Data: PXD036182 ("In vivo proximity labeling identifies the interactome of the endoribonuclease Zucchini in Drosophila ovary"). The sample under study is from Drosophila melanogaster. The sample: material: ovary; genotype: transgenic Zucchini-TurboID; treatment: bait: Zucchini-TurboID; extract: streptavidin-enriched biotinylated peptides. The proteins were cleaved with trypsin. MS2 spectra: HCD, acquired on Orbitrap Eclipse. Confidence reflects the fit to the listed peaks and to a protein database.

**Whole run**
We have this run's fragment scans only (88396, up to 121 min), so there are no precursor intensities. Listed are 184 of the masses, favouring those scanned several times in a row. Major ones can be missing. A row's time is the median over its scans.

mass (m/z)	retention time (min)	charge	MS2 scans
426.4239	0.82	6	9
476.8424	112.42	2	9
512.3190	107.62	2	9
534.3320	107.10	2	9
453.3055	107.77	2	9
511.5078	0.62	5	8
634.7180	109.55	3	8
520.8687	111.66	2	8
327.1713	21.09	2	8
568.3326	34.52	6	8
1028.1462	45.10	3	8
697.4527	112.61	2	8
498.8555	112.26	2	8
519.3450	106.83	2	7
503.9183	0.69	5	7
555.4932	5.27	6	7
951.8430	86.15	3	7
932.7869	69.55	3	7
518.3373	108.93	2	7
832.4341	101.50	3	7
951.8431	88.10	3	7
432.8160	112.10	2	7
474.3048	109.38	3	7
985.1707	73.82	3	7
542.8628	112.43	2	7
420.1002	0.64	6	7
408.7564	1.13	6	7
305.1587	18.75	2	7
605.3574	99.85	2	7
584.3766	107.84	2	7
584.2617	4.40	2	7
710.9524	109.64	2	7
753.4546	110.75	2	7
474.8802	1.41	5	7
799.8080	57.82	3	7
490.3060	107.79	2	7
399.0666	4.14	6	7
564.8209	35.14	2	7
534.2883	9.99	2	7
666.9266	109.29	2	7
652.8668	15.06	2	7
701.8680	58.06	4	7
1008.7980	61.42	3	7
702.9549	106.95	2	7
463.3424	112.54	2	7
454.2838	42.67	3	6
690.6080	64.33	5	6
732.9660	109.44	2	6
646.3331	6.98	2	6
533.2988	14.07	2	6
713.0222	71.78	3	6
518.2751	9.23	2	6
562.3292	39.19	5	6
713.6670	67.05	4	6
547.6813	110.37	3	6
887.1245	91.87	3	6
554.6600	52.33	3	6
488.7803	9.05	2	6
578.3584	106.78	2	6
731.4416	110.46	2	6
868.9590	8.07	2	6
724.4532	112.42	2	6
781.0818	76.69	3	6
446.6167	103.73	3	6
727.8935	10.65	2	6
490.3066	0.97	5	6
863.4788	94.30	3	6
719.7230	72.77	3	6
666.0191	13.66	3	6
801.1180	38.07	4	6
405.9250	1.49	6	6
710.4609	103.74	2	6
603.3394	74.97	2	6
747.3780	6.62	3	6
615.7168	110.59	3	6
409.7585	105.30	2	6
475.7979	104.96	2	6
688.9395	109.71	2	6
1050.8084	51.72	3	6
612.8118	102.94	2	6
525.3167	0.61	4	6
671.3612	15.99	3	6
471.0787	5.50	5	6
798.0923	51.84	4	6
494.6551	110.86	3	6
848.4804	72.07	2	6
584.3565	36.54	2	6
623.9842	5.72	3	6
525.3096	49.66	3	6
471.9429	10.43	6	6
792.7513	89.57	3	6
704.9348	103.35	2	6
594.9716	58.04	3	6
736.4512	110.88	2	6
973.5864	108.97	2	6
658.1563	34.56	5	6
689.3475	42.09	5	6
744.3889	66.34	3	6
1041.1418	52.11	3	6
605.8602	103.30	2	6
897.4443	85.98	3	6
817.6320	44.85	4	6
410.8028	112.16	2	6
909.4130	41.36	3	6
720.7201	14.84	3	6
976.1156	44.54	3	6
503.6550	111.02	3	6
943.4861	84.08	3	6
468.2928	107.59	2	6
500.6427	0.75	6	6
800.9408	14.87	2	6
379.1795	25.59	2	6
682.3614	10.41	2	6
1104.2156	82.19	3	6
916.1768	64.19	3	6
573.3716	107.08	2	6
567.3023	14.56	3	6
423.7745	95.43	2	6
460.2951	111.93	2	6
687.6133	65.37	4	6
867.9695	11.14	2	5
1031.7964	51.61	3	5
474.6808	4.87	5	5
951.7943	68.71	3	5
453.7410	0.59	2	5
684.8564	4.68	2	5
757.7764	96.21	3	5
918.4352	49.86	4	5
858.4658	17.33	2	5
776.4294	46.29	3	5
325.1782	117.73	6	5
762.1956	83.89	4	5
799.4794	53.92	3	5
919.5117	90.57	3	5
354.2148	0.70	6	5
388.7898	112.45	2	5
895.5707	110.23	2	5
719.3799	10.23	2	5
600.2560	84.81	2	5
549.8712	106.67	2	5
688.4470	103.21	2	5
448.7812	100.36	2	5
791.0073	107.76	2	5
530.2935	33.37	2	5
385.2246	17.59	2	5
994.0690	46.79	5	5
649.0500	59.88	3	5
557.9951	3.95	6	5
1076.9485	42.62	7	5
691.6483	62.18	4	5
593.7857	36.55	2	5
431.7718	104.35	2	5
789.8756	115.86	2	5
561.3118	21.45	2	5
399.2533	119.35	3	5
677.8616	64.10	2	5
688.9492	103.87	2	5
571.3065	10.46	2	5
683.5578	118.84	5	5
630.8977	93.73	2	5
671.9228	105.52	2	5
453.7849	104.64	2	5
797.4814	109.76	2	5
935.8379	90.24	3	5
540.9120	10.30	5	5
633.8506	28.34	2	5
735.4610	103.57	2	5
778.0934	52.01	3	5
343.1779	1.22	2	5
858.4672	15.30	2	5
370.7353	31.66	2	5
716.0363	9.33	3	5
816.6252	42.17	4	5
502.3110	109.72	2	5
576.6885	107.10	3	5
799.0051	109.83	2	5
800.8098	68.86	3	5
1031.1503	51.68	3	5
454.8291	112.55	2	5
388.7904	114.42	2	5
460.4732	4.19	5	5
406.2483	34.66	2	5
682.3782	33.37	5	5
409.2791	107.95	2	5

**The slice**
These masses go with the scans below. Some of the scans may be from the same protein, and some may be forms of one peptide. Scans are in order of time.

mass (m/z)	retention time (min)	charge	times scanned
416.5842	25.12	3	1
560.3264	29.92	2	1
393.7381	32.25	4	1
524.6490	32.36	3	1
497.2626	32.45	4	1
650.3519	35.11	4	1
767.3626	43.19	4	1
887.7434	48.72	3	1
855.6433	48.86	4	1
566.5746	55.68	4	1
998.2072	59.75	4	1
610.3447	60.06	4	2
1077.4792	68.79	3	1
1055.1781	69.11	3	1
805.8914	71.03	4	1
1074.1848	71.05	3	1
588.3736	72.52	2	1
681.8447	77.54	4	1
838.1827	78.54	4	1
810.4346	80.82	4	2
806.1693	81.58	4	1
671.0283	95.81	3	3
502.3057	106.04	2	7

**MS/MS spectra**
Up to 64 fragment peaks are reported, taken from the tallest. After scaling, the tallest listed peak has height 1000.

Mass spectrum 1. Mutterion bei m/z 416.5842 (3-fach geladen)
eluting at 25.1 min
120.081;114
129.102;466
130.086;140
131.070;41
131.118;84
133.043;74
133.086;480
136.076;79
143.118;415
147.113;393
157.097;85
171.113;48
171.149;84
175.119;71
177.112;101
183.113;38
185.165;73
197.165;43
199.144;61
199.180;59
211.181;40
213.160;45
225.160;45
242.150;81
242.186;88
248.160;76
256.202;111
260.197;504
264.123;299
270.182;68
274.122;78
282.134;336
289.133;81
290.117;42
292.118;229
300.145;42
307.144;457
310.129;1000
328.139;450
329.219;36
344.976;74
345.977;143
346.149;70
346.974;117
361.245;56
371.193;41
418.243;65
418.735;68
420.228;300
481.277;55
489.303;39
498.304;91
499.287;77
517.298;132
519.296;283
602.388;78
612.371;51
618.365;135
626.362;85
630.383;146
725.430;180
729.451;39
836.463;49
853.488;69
Proposed peptide: KLSTSIVVLC(cam)K
Reliability: near certain
Fragment matches: 129.102 y1-H2O, 130.086 y1-NH3, 133.043 imm(C(cam)), 147.113 y1, 225.160 b2-NH3, 242.186 b2, 289.133 y2-H2O, 290.117 y2-NH3, 307.144 y2, 329.219 b3, 420.228 y3, 489.303 a5, 499.287 b5-H2O, 517.298 b5, 519.296 y4, 602.388 a6, 612.371 b6-H2O, 618.365 y5, 630.383 b6, 729.451 b7

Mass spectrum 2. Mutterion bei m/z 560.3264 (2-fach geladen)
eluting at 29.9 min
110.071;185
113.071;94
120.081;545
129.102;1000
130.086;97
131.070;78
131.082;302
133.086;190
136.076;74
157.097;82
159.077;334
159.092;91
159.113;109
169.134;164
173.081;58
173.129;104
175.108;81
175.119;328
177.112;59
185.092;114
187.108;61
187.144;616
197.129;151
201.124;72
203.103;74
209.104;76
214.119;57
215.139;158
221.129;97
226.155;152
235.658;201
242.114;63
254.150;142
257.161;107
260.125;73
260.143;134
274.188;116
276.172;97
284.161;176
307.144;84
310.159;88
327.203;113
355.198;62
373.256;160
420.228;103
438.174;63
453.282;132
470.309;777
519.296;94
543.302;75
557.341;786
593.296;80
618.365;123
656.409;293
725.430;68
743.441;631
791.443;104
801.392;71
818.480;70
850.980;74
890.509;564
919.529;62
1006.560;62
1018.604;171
Compared with scan 1, the neutral mass is about 128.09 Da lighter. Shared peaks include scan 1's y2, y3, y4 and y5. Shifted by that mass: that scan's b3 to 201.124 (b2 here).
Proposed peptide: LSTSIVVLC(cam)K
Reliability: very likely
Fragment matches: 129.102 y1-H2O, 130.086 y1-NH3, 173.129 a2, 201.124 b2, 284.161 b3-H2O, 307.144 y2, 420.228 y3, 519.296 y4, 618.365 y5, 818.480 y7, 919.529 y8, 1006.560 y9
Probable co-eluting peptide: TGTITTFKDAHNMKVMKFSVSPVVR/5 at m/z 559.70, with 159.077 b2, 175.119 y1, 260.125 b3, 274.188 y2, 373.256 y3, 470.309 y4, 557.341 y5, 656.409 y6, 743.441 y7, 890.509 y8, 1018.604 y9

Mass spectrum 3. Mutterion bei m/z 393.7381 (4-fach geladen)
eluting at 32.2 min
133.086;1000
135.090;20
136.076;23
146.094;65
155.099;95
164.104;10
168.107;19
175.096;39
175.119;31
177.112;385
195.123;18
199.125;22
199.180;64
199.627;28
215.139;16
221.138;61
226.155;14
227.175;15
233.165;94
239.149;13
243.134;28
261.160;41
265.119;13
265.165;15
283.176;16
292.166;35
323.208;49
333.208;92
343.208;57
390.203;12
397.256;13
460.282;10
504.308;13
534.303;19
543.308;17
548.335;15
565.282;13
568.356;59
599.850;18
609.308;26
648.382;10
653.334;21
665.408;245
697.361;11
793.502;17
Proposed peptide: IIFLEYKPPKPAR
Reliability: near certain
Fragment matches: 136.076 imm(Y), 175.119 y1, 199.180 a2, 227.175 b2, 323.208 internal-KPP, 333.208 y6^2, 343.208 y3, 390.203 internal-FLE, 397.256 y7^2, 534.303 y9-H2O^2, 543.308 y9^2, 568.356 y5, 599.850 y10^2, 648.382 y6-NH3, 665.408 y6, 793.502 y7

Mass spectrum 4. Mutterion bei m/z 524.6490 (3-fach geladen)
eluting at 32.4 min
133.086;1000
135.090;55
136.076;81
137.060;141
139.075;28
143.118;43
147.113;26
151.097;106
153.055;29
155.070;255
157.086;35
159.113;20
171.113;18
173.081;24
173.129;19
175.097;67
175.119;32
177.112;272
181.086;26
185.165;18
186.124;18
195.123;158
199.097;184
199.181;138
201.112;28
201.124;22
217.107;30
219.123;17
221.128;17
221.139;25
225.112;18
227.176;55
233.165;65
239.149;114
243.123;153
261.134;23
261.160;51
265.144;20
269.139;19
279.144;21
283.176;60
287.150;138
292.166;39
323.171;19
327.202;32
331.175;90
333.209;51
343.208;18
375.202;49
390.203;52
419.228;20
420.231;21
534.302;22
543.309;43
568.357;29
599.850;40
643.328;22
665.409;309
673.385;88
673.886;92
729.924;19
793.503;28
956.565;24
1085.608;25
Same neutral mass as scan 3, at another charge and at about the same time. Shared peaks include scan 3's y1, y3, y5, y6, y6^2, y7, y9^2 and y10^2.
Proposed peptide: IIFLEYKPPKPAR
Reliability: near certain
Fragment matches: 136.076 imm(Y), 175.119 y1, 199.181 a2, 227.176 b2, 333.209 y6^2, 343.208 y3, 390.203 internal-FLE, 534.302 y9-H2O^2, 543.309 y9^2, 568.357 y5, 599.850 y10^2, 665.409 y6, 673.385 y11^2, 673.886 y11^2 M+1, 729.924 y12^2, 793.503 y7, 956.565 y8, 1085.608 y9

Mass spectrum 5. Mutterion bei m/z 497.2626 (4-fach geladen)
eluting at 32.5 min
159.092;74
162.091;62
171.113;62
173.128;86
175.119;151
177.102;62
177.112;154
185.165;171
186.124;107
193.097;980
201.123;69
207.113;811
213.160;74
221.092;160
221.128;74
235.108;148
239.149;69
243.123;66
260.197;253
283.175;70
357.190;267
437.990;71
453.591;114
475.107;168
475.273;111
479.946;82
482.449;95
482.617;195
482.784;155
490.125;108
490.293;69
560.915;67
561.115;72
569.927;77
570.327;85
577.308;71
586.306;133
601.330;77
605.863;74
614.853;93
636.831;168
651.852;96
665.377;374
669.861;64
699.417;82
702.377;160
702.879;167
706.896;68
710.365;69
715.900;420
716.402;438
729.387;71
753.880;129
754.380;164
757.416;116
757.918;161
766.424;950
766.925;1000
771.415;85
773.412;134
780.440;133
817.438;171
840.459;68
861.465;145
Proposed peptide: GYSFTTTAEREIVRDIK
Reliability: very likely
Fragment matches: 193.097 a2, 221.092 b2, 260.197 y2, 357.190 internal-AER, 570.327 y9-H2O^2, 614.853 y10^2, 665.377 y11^2, 706.896 y12-H2O^2, 715.900 y12^2, 716.402 y12^2 M+1, 757.416 y13-H2O^2, 757.918 y13-NH3^2, 766.424 y13^2, 766.925 y13^2 M+1

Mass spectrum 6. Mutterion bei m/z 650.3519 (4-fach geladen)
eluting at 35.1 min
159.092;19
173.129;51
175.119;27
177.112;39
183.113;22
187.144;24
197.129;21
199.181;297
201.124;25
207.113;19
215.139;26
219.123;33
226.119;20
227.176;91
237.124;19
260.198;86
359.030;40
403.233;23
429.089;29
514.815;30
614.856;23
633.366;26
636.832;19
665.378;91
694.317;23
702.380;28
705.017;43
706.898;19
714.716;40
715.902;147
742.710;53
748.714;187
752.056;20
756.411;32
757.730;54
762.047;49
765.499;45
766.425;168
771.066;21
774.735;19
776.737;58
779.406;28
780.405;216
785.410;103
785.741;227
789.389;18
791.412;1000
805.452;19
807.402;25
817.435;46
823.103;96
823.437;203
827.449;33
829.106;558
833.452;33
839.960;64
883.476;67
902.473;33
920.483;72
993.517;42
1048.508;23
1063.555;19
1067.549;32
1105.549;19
Compared with scan 5, this peptide measures about 612.36 Da heavier. The peaks in common include that scan's y2, y10^2, y11^2, y12^2 and y13^2. Shifted by that mass: scan 5's b2 to 833.452 (b7 here).
Proposed peptide: ILTERGYSFTTTAEREIVRDIK
Reliability: near certain
Fragment matches: 187.144 internal-LT-CO, 197.129 internal-LT-H2O, 199.181 a2, 215.139 internal-LT, 227.176 b2, 260.198 y2, 514.815 y8^2, 614.856 y10^2, 665.378 y11^2, 706.898 y12-H2O^2, 714.716 y18^3, 715.902 y12^2, 757.730 y19^3, 766.425 y13^2, 780.405 b20^3, 791.412 y20^3, 805.452 a7, 829.106 y21^3, 833.452 b7, 839.960 y14^2, 883.476 y15^2, 902.473 b8-H2O, 920.483 b8, 993.517 y17^2, 1067.549 b9

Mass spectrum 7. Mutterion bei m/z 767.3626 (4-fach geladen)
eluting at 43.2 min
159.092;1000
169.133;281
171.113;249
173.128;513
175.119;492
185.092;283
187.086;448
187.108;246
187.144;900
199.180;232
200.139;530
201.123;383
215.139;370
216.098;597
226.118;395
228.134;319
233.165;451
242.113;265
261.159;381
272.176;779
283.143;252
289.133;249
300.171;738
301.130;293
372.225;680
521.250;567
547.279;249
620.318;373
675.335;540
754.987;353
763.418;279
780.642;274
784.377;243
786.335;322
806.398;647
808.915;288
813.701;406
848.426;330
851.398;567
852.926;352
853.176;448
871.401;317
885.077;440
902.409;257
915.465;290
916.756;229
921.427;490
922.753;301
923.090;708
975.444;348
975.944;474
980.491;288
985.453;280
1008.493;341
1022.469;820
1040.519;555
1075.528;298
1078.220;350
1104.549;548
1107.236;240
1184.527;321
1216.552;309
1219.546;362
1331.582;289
Proposed peptide: no reliable match

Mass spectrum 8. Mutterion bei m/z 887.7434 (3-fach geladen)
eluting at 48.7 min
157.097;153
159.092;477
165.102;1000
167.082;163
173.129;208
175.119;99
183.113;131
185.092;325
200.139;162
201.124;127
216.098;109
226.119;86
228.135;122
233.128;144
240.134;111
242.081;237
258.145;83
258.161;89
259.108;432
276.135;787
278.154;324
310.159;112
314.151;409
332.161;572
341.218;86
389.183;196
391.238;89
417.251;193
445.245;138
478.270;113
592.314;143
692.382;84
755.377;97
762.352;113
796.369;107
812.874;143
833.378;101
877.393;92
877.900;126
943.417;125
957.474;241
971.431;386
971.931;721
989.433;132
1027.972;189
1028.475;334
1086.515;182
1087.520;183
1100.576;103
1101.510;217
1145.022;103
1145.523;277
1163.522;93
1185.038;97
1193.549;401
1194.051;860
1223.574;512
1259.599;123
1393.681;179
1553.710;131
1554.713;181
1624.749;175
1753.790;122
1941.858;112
Proposed peptide: FQPSFLGMEAC(cam)GIHETTYNSIMK
Reliability: near certain
Fragment matches: 259.108 b2-NH3, 276.135 b2, 278.154 y2, 314.151 internal-PSF-H2O, 332.161 internal-PSF, 391.238 y3, 445.245 internal-PSFL, 478.270 y4, 592.314 y5, 755.377 y6, 812.874 y14^2, 877.393 y15^2, 877.900 y15^2 M+1, 957.474 y8, 971.431 y17^2, 971.931 y17^2 M+1, 1027.972 y18^2, 1028.475 y18^2 M+1, 1086.515 y9, 1087.520 y9 M+1, 1101.510 y19^2, 1145.022 y20^2, 1145.523 y20^2 M+1, 1185.038 y21-NH3^2, 1193.549 y21^2, 1194.051 y21^2 M+1, 1223.574 y10, 1393.681 y12, 1553.710 y13, 1554.713 y13 M+1, 1624.749 y14, 1753.790 y15, 1941.858 y17

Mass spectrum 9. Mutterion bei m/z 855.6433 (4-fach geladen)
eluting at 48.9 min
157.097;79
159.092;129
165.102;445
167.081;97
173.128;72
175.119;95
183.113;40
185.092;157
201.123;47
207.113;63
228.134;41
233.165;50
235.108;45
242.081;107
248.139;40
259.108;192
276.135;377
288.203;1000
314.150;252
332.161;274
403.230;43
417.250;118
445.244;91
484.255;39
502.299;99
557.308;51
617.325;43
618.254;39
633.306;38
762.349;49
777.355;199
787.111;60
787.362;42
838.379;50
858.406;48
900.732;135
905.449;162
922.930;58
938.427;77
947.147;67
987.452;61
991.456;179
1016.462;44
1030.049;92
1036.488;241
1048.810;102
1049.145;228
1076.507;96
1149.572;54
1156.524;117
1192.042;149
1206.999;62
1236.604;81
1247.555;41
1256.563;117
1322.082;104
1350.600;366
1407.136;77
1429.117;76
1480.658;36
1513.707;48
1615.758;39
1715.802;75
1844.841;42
Relative to scan 8, the neutral mass is about 758.34 Da heavier. The peaks in common include scan 8's b2. Moved by the same mass: that scan's y2 to 1036.488 (y8 here), y3 to 1149.572 (y9 here), y4 to 1236.604 (y10 here), y6 to 1513.707 (y12 here), y8 to 1715.802 (y14 here).
Proposed peptide: FQPSFLGMEAC(cam)GIHETTYNSIMKC(cam)DVDIR
Reliability: near certain
Fragment matches: 157.097 internal-PS-CO, 167.081 internal-PS-H2O, 173.128 internal-SI-CO, 175.119 y1, 183.113 internal-SI-H2O, 185.092 internal-PS, 201.123 internal-SI, 207.113 internal-SF-CO, 235.108 internal-SF, 248.139 a2, 259.108 b2-NH3, 276.135 b2, 288.203 y2, 314.150 internal-PSF-H2O, 332.161 internal-PSF, 403.230 y3, 445.244 internal-PSFL, 502.299 y4, 617.325 y5, 633.306 internal-PSFLGM, 777.355 y6, 858.406 y14^2, 900.732 y23^3, 905.449 y7, 922.930 y15^2, 938.427 y24^3, 987.452 y25^3, 991.456 y16^2, 1016.462 y26^3, 1036.488 y8, 1048.810 y27^3, 1049.145 y27^3 M+1, 1076.507 y18^2, 1149.572 y9, 1156.524 y19^2, 1192.042 y20^2, 1236.604 y10, 1247.555 y21-H2O^2, 1256.563 y21^2, 1350.600 y23^2, 1407.136 y24^2, 1480.658 y25^2, 1513.707 y12, 1715.802 y14, 1844.841 y15

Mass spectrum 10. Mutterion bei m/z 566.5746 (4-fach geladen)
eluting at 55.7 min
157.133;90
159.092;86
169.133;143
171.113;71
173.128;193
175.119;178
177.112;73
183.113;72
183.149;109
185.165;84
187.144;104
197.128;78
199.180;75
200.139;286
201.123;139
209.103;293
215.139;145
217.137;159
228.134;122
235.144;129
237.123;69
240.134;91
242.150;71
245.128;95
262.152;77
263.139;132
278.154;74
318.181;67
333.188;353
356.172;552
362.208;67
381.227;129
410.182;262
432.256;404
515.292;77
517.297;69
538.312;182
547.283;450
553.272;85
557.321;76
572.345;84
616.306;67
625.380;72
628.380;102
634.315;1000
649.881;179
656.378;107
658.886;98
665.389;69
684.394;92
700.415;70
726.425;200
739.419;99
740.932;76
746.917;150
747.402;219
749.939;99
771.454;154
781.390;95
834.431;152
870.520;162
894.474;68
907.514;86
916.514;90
Proposed peptide: NIQRLTKTFLTLSLSDVASR
Reliability: near certain
Fragment matches: 171.113 internal-VA, 173.128 internal-LS-CO, 175.119 y1, 183.113 internal-LS-H2O, 187.144 internal-LT-CO, 197.128 internal-LT-H2O, 200.139 a2, 201.123 internal-LS, 215.139 internal-LT, 228.134 b2, 242.150 internal-IQ, 262.152 y2, 333.188 y3, 362.208 internal-TFL, 432.256 y4, 547.283 y5, 616.306 y6-H2O, 625.380 b5, 634.315 y6, 649.881 b11-H2O^2, 658.886 b11^2, 726.425 b6, 747.402 y7, 749.939 b13-H2O^2, 834.431 y8, 907.514 b16-H2O^2, 916.514 b16^2

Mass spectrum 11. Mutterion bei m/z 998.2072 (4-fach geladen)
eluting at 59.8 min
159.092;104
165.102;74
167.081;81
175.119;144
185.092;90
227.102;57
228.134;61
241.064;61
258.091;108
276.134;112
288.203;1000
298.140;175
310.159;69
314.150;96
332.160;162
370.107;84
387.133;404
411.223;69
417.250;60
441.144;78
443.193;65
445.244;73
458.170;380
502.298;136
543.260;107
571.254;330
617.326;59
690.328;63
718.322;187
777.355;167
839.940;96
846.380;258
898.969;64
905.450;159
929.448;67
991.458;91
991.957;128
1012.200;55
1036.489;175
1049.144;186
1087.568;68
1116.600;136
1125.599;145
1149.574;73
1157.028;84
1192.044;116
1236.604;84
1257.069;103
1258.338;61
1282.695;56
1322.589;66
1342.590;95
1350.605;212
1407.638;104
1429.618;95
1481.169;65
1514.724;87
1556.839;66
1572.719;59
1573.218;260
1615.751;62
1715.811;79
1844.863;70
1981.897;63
Relative to scan 9, this peptide measures about 570.26 Da heavier. Shared peaks include scan 9's y8, y9, y10, y14, y15, y16^2, y20^2 and y23^2. Moved by the same mass: that scan's b2 to 846.380 (b7 here).
Proposed peptide: C(cam)PEALFQPSFLGMEAC(cam)GIHETTYNSIMKC(cam)DVDIR
Reliability: near certain
Fragment matches: 167.081 internal-PS-H2O, 175.119 y1, 185.092 internal-PS, 227.102 internal-PE, 258.091 b2, 276.134 internal-FQ, 288.203 y2, 298.140 internal-PEA, 314.150 internal-PSF-H2O, 332.160 internal-PSF, 387.133 b3, 411.223 internal-PEAL, 445.244 internal-PSFL, 458.170 b4, 502.298 y4, 543.260 a5, 571.254 b5, 617.326 y5, 690.328 a6, 718.322 b6, 777.355 y6, 846.380 b7, 905.450 y7, 991.458 y16^2, 991.957 y16^2 M+1, 1036.489 y8, 1149.574 y9, 1192.044 y20^2, 1236.604 y10, 1350.605 y23^2, 1572.719 y27^2, 1715.811 y14, 1844.863 y15, 1981.897 y16

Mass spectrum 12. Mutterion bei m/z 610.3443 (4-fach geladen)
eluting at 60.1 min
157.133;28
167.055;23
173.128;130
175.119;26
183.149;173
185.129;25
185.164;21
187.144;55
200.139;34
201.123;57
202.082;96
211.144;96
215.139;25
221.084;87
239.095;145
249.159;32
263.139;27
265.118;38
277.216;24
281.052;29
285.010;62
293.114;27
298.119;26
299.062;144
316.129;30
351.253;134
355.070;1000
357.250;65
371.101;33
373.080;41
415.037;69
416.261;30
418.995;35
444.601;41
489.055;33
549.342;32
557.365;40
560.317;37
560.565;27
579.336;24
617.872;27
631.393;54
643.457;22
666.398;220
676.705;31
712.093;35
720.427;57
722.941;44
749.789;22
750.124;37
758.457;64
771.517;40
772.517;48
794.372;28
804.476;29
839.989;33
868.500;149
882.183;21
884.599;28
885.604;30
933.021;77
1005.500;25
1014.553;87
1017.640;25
Proposed peptide: TVPIYEGYALPHAILRLDLAGR
Reliability: near certain
Fragment matches: 173.128 a2, 175.119 y1, 201.123 b2, 416.261 y4, 444.601 y12^3, 549.342 y10^2, 560.317 y20^4, 560.565 y20^4 M+1, 579.336 y16^3, 617.872 y11^2, 666.398 y12^2, 676.705 y18^3, 722.941 y13^2, 758.457 y14^2, 839.989 y15^2, 868.500 y16^2, 933.021 y17^2, 1014.553 y18^2

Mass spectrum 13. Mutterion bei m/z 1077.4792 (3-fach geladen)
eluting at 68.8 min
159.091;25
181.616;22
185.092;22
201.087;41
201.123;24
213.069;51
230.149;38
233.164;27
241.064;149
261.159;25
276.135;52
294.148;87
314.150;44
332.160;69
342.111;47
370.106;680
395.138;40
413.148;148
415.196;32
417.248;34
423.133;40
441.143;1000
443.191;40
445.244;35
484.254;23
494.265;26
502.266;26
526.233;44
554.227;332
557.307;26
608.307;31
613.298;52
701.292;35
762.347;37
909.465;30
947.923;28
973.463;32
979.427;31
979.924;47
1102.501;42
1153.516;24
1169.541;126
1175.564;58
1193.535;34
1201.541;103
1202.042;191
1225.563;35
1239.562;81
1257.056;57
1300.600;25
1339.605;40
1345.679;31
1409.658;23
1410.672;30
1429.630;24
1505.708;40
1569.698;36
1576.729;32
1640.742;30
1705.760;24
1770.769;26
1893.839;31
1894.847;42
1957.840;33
Proposed peptide: C(pyrocam)PEALFQPSFLGMEAC(cam)GIHETTYNSIM(ox)K
Reliability: likely
Fragment matches: 185.092 internal-PS, 201.087 internal-EA, 201.123 internal-SI, 213.069 a2, 230.149 y2-CH4SO, 233.164 internal-LF-CO, 241.064 b2, 261.159 internal-LF, 276.135 y2-H2O, 294.148 y2, 314.150 internal-PSF-H2O, 332.160 internal-PSF, 342.111 a3, 370.106 b3, 413.148 a4, 423.133 b4-H2O, 441.143 b4, 445.244 internal-PSFL, 494.265 y4, 502.266 internal-PSFLG, 526.233 a5, 554.227 b5, 608.307 y5, 701.292 b6, 909.465 y8-CH4SO, 973.463 y8, 979.427 y17^2, 979.924 y17^2 M+1, 1102.501 y9, 1169.541 y21-CH4SO^2, 1175.564 y10-CH4SO, 1201.541 y21^2, 1202.042 y21^2 M+1, 1239.562 y10, 1257.056 y22-NH3^2, 1345.679 y12-CH4SO, 1409.658 y12, 1410.672 y12 M+1, 1505.708 y13-CH4SO, 1569.698 y13, 1576.729 y14-CH4SO, 1640.742 y14, 1893.839 y17-CH4SO, 1894.847 y17-CH4SO M+1, 1957.840 y17

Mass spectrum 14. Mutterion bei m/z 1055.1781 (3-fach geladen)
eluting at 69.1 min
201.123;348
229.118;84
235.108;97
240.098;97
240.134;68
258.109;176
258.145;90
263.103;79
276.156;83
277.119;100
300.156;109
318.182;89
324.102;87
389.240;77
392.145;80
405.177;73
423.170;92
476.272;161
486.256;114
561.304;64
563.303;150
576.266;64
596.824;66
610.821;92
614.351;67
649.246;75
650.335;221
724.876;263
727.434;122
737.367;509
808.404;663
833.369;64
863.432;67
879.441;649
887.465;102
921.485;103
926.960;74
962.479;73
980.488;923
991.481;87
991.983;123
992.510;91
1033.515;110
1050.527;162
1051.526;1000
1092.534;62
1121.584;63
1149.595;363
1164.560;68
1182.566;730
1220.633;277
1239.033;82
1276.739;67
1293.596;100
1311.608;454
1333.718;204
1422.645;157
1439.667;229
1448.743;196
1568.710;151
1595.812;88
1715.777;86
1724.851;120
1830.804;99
Proposed peptide: DIKEKLC(cam)YVALDFEQEMATAASSSSLEK
Reliability: near certain
Fragment matches: 201.123 a2, 229.118 b2, 235.108 internal-DF-CO, 240.098 internal-EQ-H2O, 258.109 internal-EQ, 258.145 y2-H2O, 263.103 internal-DF, 276.156 y2, 277.119 internal-FE, 300.156 internal-ALD, 324.102 internal-C(cam)Y, 389.240 y3, 392.145 internal-DFE, 405.177 internal-FEQ, 423.170 internal-C(cam)YV, 476.272 y4, 486.256 b4, 563.303 y5, 610.821 b10^2, 614.351 b5, 650.335 y6, 724.876 b12^2, 727.434 b6, 737.367 y7, 808.404 y8, 879.441 y9, 887.465 b7, 926.960 b15^2, 962.479 y10-H2O, 980.488 y10, 991.481 b16^2, 991.983 b16^2 M+1, 1050.527 b8, 1051.526 y11, 1149.595 b9, 1164.560 y12-H2O, 1182.566 y12, 1220.633 b10, 1293.596 y13-H2O, 1311.608 y13, 1333.718 b11, 1422.645 y14-NH3, 1439.667 y14, 1448.743 b12, 1568.710 y15, 1595.812 b13, 1715.777 y16, 1724.851 b14, 1830.804 y17

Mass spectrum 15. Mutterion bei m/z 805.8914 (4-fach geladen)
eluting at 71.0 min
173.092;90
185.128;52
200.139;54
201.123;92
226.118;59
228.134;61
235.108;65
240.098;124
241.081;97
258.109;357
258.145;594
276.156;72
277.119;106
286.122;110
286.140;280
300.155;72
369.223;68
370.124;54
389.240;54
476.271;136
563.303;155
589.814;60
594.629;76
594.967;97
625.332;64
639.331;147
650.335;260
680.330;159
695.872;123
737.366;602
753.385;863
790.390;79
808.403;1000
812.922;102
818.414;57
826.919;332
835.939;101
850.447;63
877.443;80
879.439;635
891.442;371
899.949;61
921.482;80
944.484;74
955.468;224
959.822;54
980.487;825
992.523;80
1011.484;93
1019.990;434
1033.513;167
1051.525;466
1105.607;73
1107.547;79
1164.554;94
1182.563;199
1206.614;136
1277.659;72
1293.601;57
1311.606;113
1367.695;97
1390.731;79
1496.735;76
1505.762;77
Relative to scan 14, this peptide measures about 57.02 Da heavier. Recurring here: that scan's y6, y7, y8, y9, y10, y11, y12 and y13. Shifted by that mass: scan 14's b2 to 286.140, b7 to 944.484, b8 to 1107.547, b9 to 1206.614, b10 to 1277.659.
Proposed peptide: (cam)-DIKEKLC(cam)YVALDFEQEMATAASSSSLEK
Reliability: toss-up
Not ruled out: D(cam)IKEKLC(cam)YVALDFEQEMATAASSSSLEK, long shot
Fragment matches for the first candidate: 173.092 internal-AT, 185.128 internal-AL, 201.123 internal-SL, 240.098 internal-EQ-H2O, 258.109 internal-EQ, 258.145 a2, 276.156 y2, 277.119 internal-FE, 286.140 b2, 300.155 internal-ALD, 389.240 y3, 476.271 y4, 563.303 y5, 594.629 b14^3, 594.967 b14^3 M+1, 639.331 b10^2, 650.335 y6, 680.330 b16^3, 695.872 b11^2, 737.366 y7, 753.385 b12^2, 790.390 y8-H2O, 808.403 y8, 826.919 b13^2, 879.439 y9, 891.442 b14^2, 944.484 b7, 955.468 b15^2, 980.487 y10, 1011.484 b16-NH3^2, 1019.990 b16^2, 1033.513 y11-H2O, 1051.525 y11, 1107.547 b8, 1164.554 y12-H2O, 1182.563 y12, 1206.614 b9, 1277.659 b10, 1293.601 y13-H2O, 1311.606 y13, 1390.731 b11, 1505.762 b12

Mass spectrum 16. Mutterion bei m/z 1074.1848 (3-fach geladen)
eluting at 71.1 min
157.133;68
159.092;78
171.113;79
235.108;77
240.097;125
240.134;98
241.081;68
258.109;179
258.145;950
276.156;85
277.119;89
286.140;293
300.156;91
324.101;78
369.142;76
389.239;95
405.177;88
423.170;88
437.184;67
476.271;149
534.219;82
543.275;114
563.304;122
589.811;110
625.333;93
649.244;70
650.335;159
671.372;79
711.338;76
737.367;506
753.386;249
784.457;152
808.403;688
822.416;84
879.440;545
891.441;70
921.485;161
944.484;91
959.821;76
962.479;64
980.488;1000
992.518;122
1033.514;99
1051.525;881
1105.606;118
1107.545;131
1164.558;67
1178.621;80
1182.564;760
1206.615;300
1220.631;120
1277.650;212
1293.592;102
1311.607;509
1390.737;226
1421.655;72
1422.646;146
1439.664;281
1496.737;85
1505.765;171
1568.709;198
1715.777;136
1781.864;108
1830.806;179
Against scan 14, this peptide measures about 57.02 Da heavier. Shared peaks include that scan's y10, y11, y12, y13, y14, y15, y16 and y17. Moved by the same mass: that scan's b2 to 286.140, b4 to 543.275, b5 to 671.372, b6 to 784.457, b7 to 944.484.
Proposed peptide: (cam)-DIKEKLC(cam)YVALDFEQEMATAASSSSLEK
Reliability: likely
Fragment matches: 171.113 internal-VA, 240.097 internal-EQ-H2O, 258.109 internal-EQ, 258.145 a2, 276.156 y2, 277.119 internal-FE, 286.140 b2, 300.156 internal-ALD, 324.101 internal-C(cam)Y, 389.239 y3, 405.177 internal-FEQ, 423.170 internal-C(cam)YV, 437.184 internal-LC(cam)Y, 476.271 y4, 534.219 internal-FEQE, 543.275 b4, 563.304 y5, 650.335 y6, 671.372 b5, 711.338 y14-H2O^2, 737.367 y7, 753.386 b12^2, 784.457 b6, 808.403 y8, 879.440 y9, 891.441 b14^2, 944.484 b7, 962.479 y10-H2O, 980.488 y10, 1033.514 y11-H2O, 1051.525 y11, 1107.545 b8, 1164.558 y12-H2O, 1178.621 a9, 1182.564 y12, 1206.615 b9, 1277.650 b10, 1293.592 y13-H2O, 1311.607 y13, 1390.737 b11, 1421.655 y14-H2O, 1422.646 y14-NH3, 1439.664 y14, 1505.765 b12, 1568.709 y15, 1715.777 y16, 1781.864 b14, 1830.806 y17

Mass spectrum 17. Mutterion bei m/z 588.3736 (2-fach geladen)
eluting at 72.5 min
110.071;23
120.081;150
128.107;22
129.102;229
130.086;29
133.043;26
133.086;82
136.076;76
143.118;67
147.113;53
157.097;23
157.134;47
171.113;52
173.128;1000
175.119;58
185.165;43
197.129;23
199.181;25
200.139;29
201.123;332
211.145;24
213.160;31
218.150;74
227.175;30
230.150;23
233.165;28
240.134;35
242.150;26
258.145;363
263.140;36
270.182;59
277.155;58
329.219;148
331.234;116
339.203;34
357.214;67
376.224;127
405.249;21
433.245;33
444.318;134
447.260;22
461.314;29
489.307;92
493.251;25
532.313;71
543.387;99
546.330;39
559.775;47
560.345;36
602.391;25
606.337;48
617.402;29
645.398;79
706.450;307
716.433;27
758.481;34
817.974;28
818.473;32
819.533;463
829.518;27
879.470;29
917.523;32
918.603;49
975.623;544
Proposed peptide: SLGVLYVLLAK
Reliability: near certain
Fragment matches: 129.102 y1-H2O, 130.086 y1-NH3, 136.076 imm(Y), 143.118 internal-LG-CO, 147.113 y1, 157.097 internal-GV, 171.113 internal-LG, 173.128 a2, 185.165 internal-VL-CO, 199.181 internal-LL-CO, 200.139 y2-H2O, 201.123 b2, 213.160 internal-VL, 218.150 y2, 227.175 internal-LL, 230.150 a3, 240.134 b3-H2O, 258.145 b3, 263.140 internal-YV, 270.182 internal-LGV, 277.155 internal-LY, 329.219 a4, 331.234 y3, 339.203 b4-H2O, 357.214 b4, 376.224 internal-VLY, 433.245 internal-GVLY, 444.318 y4, 489.307 internal-LYVL, 543.387 y5, 706.450 y6, 819.533 y7, 918.603 y8, 975.623 y9

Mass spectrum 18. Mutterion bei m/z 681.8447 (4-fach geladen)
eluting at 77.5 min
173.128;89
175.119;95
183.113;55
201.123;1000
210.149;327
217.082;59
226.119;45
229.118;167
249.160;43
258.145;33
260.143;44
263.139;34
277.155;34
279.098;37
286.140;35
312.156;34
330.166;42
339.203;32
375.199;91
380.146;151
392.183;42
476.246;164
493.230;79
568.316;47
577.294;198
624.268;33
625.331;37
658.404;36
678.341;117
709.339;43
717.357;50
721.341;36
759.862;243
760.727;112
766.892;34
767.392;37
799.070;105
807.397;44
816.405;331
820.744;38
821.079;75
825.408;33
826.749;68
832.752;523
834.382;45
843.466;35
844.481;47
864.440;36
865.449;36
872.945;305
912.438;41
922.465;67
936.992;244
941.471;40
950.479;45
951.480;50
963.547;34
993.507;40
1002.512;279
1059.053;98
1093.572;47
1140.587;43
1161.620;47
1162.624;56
Proposed peptide: DLTDYLMKILTERGYSFTTTAER
Reliability: near certain
Fragment matches: 175.119 y1, 201.123 a2, 217.082 internal-TD, 229.118 b2, 249.160 internal-YL-CO, 260.143 internal-MK, 277.155 internal-YL, 279.098 internal-DY, 312.156 b3-H2O, 330.166 b3, 375.199 y3, 380.146 internal-TDY, 392.183 internal-DYL, 476.246 y4, 493.230 internal-LTDY, 577.294 y5, 678.341 y6, 709.339 y12^2, 721.341 b6, 759.862 y13^2, 760.727 y19^3, 799.070 y20^3, 807.397 y7-H2O, 816.405 y14^2, 825.408 y7, 832.752 y21^3, 864.440 y15-NH3^2, 872.945 y15^2, 912.438 y8, 936.992 y16^2, 941.471 b16-H2O^2, 950.479 b16^2, 993.507 y17-H2O^2, 1002.512 y17^2, 1059.053 y18^2, 1140.587 y19^2

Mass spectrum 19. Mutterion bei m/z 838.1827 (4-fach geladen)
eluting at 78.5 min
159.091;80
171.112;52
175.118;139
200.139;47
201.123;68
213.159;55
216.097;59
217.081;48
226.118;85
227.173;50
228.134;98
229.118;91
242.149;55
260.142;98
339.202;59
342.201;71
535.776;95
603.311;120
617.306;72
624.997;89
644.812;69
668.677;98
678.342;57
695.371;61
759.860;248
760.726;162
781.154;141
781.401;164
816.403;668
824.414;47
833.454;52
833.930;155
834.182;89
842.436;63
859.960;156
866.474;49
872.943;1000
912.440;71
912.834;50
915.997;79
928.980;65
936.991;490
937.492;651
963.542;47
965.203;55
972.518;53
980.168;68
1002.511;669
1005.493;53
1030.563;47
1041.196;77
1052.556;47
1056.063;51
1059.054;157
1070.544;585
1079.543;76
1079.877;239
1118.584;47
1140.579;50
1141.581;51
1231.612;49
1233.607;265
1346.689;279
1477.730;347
Relative to scan 18, the neutral mass is about 625.35 Da heavier. The peaks in common include that scan's y13^2, y14^2, y15^2, y16^2, y17^2, y18^2, y19^2 and y19^3. Shifted by that mass, divided by the ion's charge: that scan's b6 to 1346.689 (b12 here), y21^3 to 1041.196 (y27^3 here).
Proposed peptide: LDLAGRDLTDYLMKILTERGYSFTTTAER
Reliability: near certain
Fragment matches: 175.118 y1, 201.123 a2, 217.081 internal-TD, 227.173 internal-IL, 229.118 b2, 242.149 internal-LAG, 260.142 internal-MK, 342.201 b3, 535.776 b10^2, 617.306 b11^2, 624.997 y16^3, 644.812 y11^2, 668.677 y17^3, 678.342 y6, 759.860 y13^2, 760.726 y19^3, 781.154 y27^4, 781.401 y27^4 M+1, 816.403 y14^2, 833.930 prec-NH3^4, 834.182 prec-NH3^4 M+1, 842.436 b22^3, 859.960 b15^2, 872.943 y15^2, 912.440 y8, 936.991 y16^2, 937.492 y16^2 M+1, 1002.511 y17^2, 1041.196 y27^3, 1059.054 y18^2, 1070.544 b10, 1079.543 y28^3, 1079.877 y28^3 M+1, 1140.579 y19^2, 1233.607 b11, 1346.689 b12, 1477.730 b13

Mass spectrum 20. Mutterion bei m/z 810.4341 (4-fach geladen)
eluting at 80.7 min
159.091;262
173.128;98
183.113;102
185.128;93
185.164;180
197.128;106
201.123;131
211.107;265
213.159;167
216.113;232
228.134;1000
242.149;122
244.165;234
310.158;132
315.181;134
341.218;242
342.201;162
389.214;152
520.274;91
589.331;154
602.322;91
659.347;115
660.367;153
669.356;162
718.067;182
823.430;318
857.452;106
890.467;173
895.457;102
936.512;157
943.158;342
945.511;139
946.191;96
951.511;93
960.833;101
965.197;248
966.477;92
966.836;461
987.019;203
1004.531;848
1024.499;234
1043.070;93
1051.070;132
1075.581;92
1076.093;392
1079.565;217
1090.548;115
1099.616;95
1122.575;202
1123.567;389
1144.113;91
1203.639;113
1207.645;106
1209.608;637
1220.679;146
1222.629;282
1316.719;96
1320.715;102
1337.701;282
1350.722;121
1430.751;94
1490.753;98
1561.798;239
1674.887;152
Proposed peptide: VQLASAVEAERYILNMIKSGEIYASINQK
Reliability: near certain
Fragment matches: 173.128 internal-SI-CO, 183.113 internal-SI-H2O, 185.128 internal-LA, 201.123 internal-SI, 211.107 b2-NH3, 228.134 b2, 242.149 internal-QL, 341.218 b3, 389.214 y3, 589.331 y5, 659.347 b12^2, 660.367 y6, 669.356 y12^2, 823.430 y7, 857.452 y22^3, 890.467 y23^3, 936.512 y8, 943.158 y25^3, 951.511 b17^2, 966.836 y26^3, 1004.531 y27^3, 1122.575 y10, 1209.608 y11, 1337.701 y12, 1430.751 b13, 1561.798 y28-NH3^2
Probable co-eluting peptide: AAWKAQYFIKVVELFDEFPK/3 at m/z 810.44, with 244.165 y2, 520.274 y4, 895.457 y7, 966.477 b8, 1024.499 y8, 1079.565 b9, 1123.567 y9, 1222.629 y10, 1350.722 y11

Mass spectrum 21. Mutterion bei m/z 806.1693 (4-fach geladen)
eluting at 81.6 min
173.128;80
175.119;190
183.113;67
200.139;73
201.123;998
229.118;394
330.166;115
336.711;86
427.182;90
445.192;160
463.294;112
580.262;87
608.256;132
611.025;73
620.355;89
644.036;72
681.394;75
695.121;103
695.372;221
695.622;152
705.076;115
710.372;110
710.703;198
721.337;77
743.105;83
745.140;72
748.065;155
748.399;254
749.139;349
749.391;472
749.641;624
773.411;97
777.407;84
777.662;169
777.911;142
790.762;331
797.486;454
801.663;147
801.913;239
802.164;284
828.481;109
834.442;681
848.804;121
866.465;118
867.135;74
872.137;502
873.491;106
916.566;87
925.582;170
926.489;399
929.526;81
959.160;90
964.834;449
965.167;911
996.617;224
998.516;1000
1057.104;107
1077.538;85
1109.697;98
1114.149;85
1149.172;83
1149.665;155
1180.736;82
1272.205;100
Against scan 18, the neutral mass is about 497.30 Da heavier. Shared peaks include that scan's b2, b3, b6 and y1. Shifted by that mass, divided by the ion's charge: scan 18's y19^3 to 926.489 (y23^3 here), y20^3 to 964.834 (y24^3 here), y21^3 to 998.516 (y25^3 here).
Proposed peptide: DLTDYLMKILTERGYSFTTTAEREIVR
Reliability: very likely
Fragment matches: 175.119 y1, 201.123 a2, 229.118 b2, 330.166 b3, 336.711 y5^2, 427.182 b4-H2O, 445.192 b4, 580.262 a5, 608.256 b5, 710.372 y18^3, 710.703 y18^3 M+1, 721.337 b6, 748.065 y19^3, 748.399 y19^3 M+1, 749.139 y25^4, 749.391 y25^4 M+1, 749.641 y25^4 M+2, 777.407 y26^4, 777.662 y26^4 M+1, 777.911 y26^4 M+2, 790.762 y20^3, 801.663 prec-H2O^4, 801.913 prec-NH3^4, 802.164 prec-NH3^4 M+1, 834.442 y21^3, 872.137 y22^3, 926.489 y23^3, 964.834 y24^3, 965.167 y24^3 M+1, 998.516 y25^3

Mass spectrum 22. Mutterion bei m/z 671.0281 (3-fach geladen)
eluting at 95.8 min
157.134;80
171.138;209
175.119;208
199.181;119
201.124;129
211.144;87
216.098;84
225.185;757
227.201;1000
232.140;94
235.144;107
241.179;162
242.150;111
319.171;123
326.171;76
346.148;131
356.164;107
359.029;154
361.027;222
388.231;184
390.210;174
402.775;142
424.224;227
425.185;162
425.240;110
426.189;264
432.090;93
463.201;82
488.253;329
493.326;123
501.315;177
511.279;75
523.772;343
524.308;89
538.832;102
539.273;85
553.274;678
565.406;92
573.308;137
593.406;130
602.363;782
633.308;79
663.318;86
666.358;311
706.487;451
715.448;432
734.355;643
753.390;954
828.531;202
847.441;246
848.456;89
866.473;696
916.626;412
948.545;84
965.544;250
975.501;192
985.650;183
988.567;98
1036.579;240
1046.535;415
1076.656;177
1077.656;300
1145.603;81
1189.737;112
Proposed peptide: TPAMYVAIQAVLSLYASGR
Reliability: near certain
Fragment matches: 175.119 y1, 216.098 internal-ASG, 232.140 y2, 242.150 a3, 319.171 y3, 390.210 y4, 463.201 internal-PAMY, 553.274 y5, 633.308 internal-PAMYVA, 663.318 b6, 666.358 y6, 734.355 b7, 753.390 y7, 847.441 b8, 848.456 y8-H2O, 866.473 y8, 965.544 y9, 975.501 b9, 1036.579 y10, 1046.535 b10, 1145.603 b11

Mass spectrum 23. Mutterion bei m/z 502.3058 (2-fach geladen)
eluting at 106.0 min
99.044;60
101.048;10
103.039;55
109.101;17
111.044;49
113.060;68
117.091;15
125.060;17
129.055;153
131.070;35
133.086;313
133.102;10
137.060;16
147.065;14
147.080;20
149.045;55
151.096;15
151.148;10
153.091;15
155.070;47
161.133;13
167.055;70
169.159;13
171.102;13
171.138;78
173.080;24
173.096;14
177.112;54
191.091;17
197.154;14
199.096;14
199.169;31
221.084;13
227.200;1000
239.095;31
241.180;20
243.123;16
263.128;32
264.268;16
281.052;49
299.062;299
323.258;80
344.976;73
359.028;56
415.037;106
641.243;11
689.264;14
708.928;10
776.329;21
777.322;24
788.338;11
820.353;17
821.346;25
Proposed peptide: no confident match

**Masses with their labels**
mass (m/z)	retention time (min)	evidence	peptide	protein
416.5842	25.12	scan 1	KLSTSIVVLC(cam)K	dco
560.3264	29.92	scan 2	LSTSIVVLC(cam)K	dco
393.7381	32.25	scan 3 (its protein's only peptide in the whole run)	IIFLEYKPPKPAR	Dip-B (rests on one peptide)
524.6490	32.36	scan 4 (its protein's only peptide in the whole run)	IIFLEYKPPKPAR	Dip-B (rests on one peptide)
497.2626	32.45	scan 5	GYSFTTTAEREIVRDIK	Act5C (or a close relative)
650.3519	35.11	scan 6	ILTERGYSFTTTAEREIVRDIK	Act5C (or a close relative)
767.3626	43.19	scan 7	unassigned	-
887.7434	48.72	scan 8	FQPSFLGMEAC(cam)GIHETTYNSIMK	Act5C (or a close relative)
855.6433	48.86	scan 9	FQPSFLGMEAC(cam)GIHETTYNSIMKC(cam)DVDIR	Act5C (or a close relative)
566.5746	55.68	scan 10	NIQRLTKTFLTLSLSDVASR	CSN3
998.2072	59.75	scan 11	C(cam)PEALFQPSFLGMEAC(cam)GIHETTYNSIMKC(cam)DVDIR	Act5C
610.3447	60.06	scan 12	TVPIYEGYALPHAILRLDLAGR	Act5C (or a close relative)
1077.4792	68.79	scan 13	C(pyrocam)PEALFQPSFLGMEAC(cam)GIHETTYNSIM(ox)K (uncertain)	Act5C, if the peptide is right
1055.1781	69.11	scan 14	DIKEKLC(cam)YVALDFEQEMATAASSSSLEK	Act5C (or a close relative)
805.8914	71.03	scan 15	(cam)-DIKEKLC(cam)YVALDFEQEMATAASSSSLEK (uncertain)	Act5C (or a close relative), if the peptide is right
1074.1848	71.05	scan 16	(cam)-DIKEKLC(cam)YVALDFEQEMATAASSSSLEK (uncertain)	Act5C (or a close relative), if the peptide is right
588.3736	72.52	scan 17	SLGVLYVLLAK	CSN3
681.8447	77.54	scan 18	DLTDYLMKILTERGYSFTTTAER	Act5C (or a close relative)
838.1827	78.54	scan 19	LDLAGRDLTDYLMKILTERGYSFTTTAER	Act5C (or a close relative)
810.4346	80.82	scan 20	VQLASAVEAERYILNMIKSGEIYASINQK	CSN3
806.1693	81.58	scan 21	DLTDYLMKILTERGYSFTTTAEREIVR	Act5C (or a close relative)
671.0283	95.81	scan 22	TPAMYVAIQAVLSLYASGR	Act5C (or a close relative)
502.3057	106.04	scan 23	unassigned	-

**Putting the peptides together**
- Scans 1 and 2: 2 peptides of Discs overgrown protein kinase (dco, O76324). These scans cover residues 232-242 of its 440 residues.
- Scans 5, 6, 8, 9, 11, 12, 14, 18, 19, 21 and 22: 11 peptides of Actin-5C (Act5C, P10987). These scans cover residues 130-148, 163-239 and 258-291 of its 376 residues. 10 of the peptides could also come from a close relative. Scans 13, 15 and 16 may belong here too.
- Scans 10, 17 and 20: 3 peptides of COP9 signalosome complex subunit 3 (CSN3, Q8SYG2). These scans cover residues 55-65 and 322-370 of its 445 residues.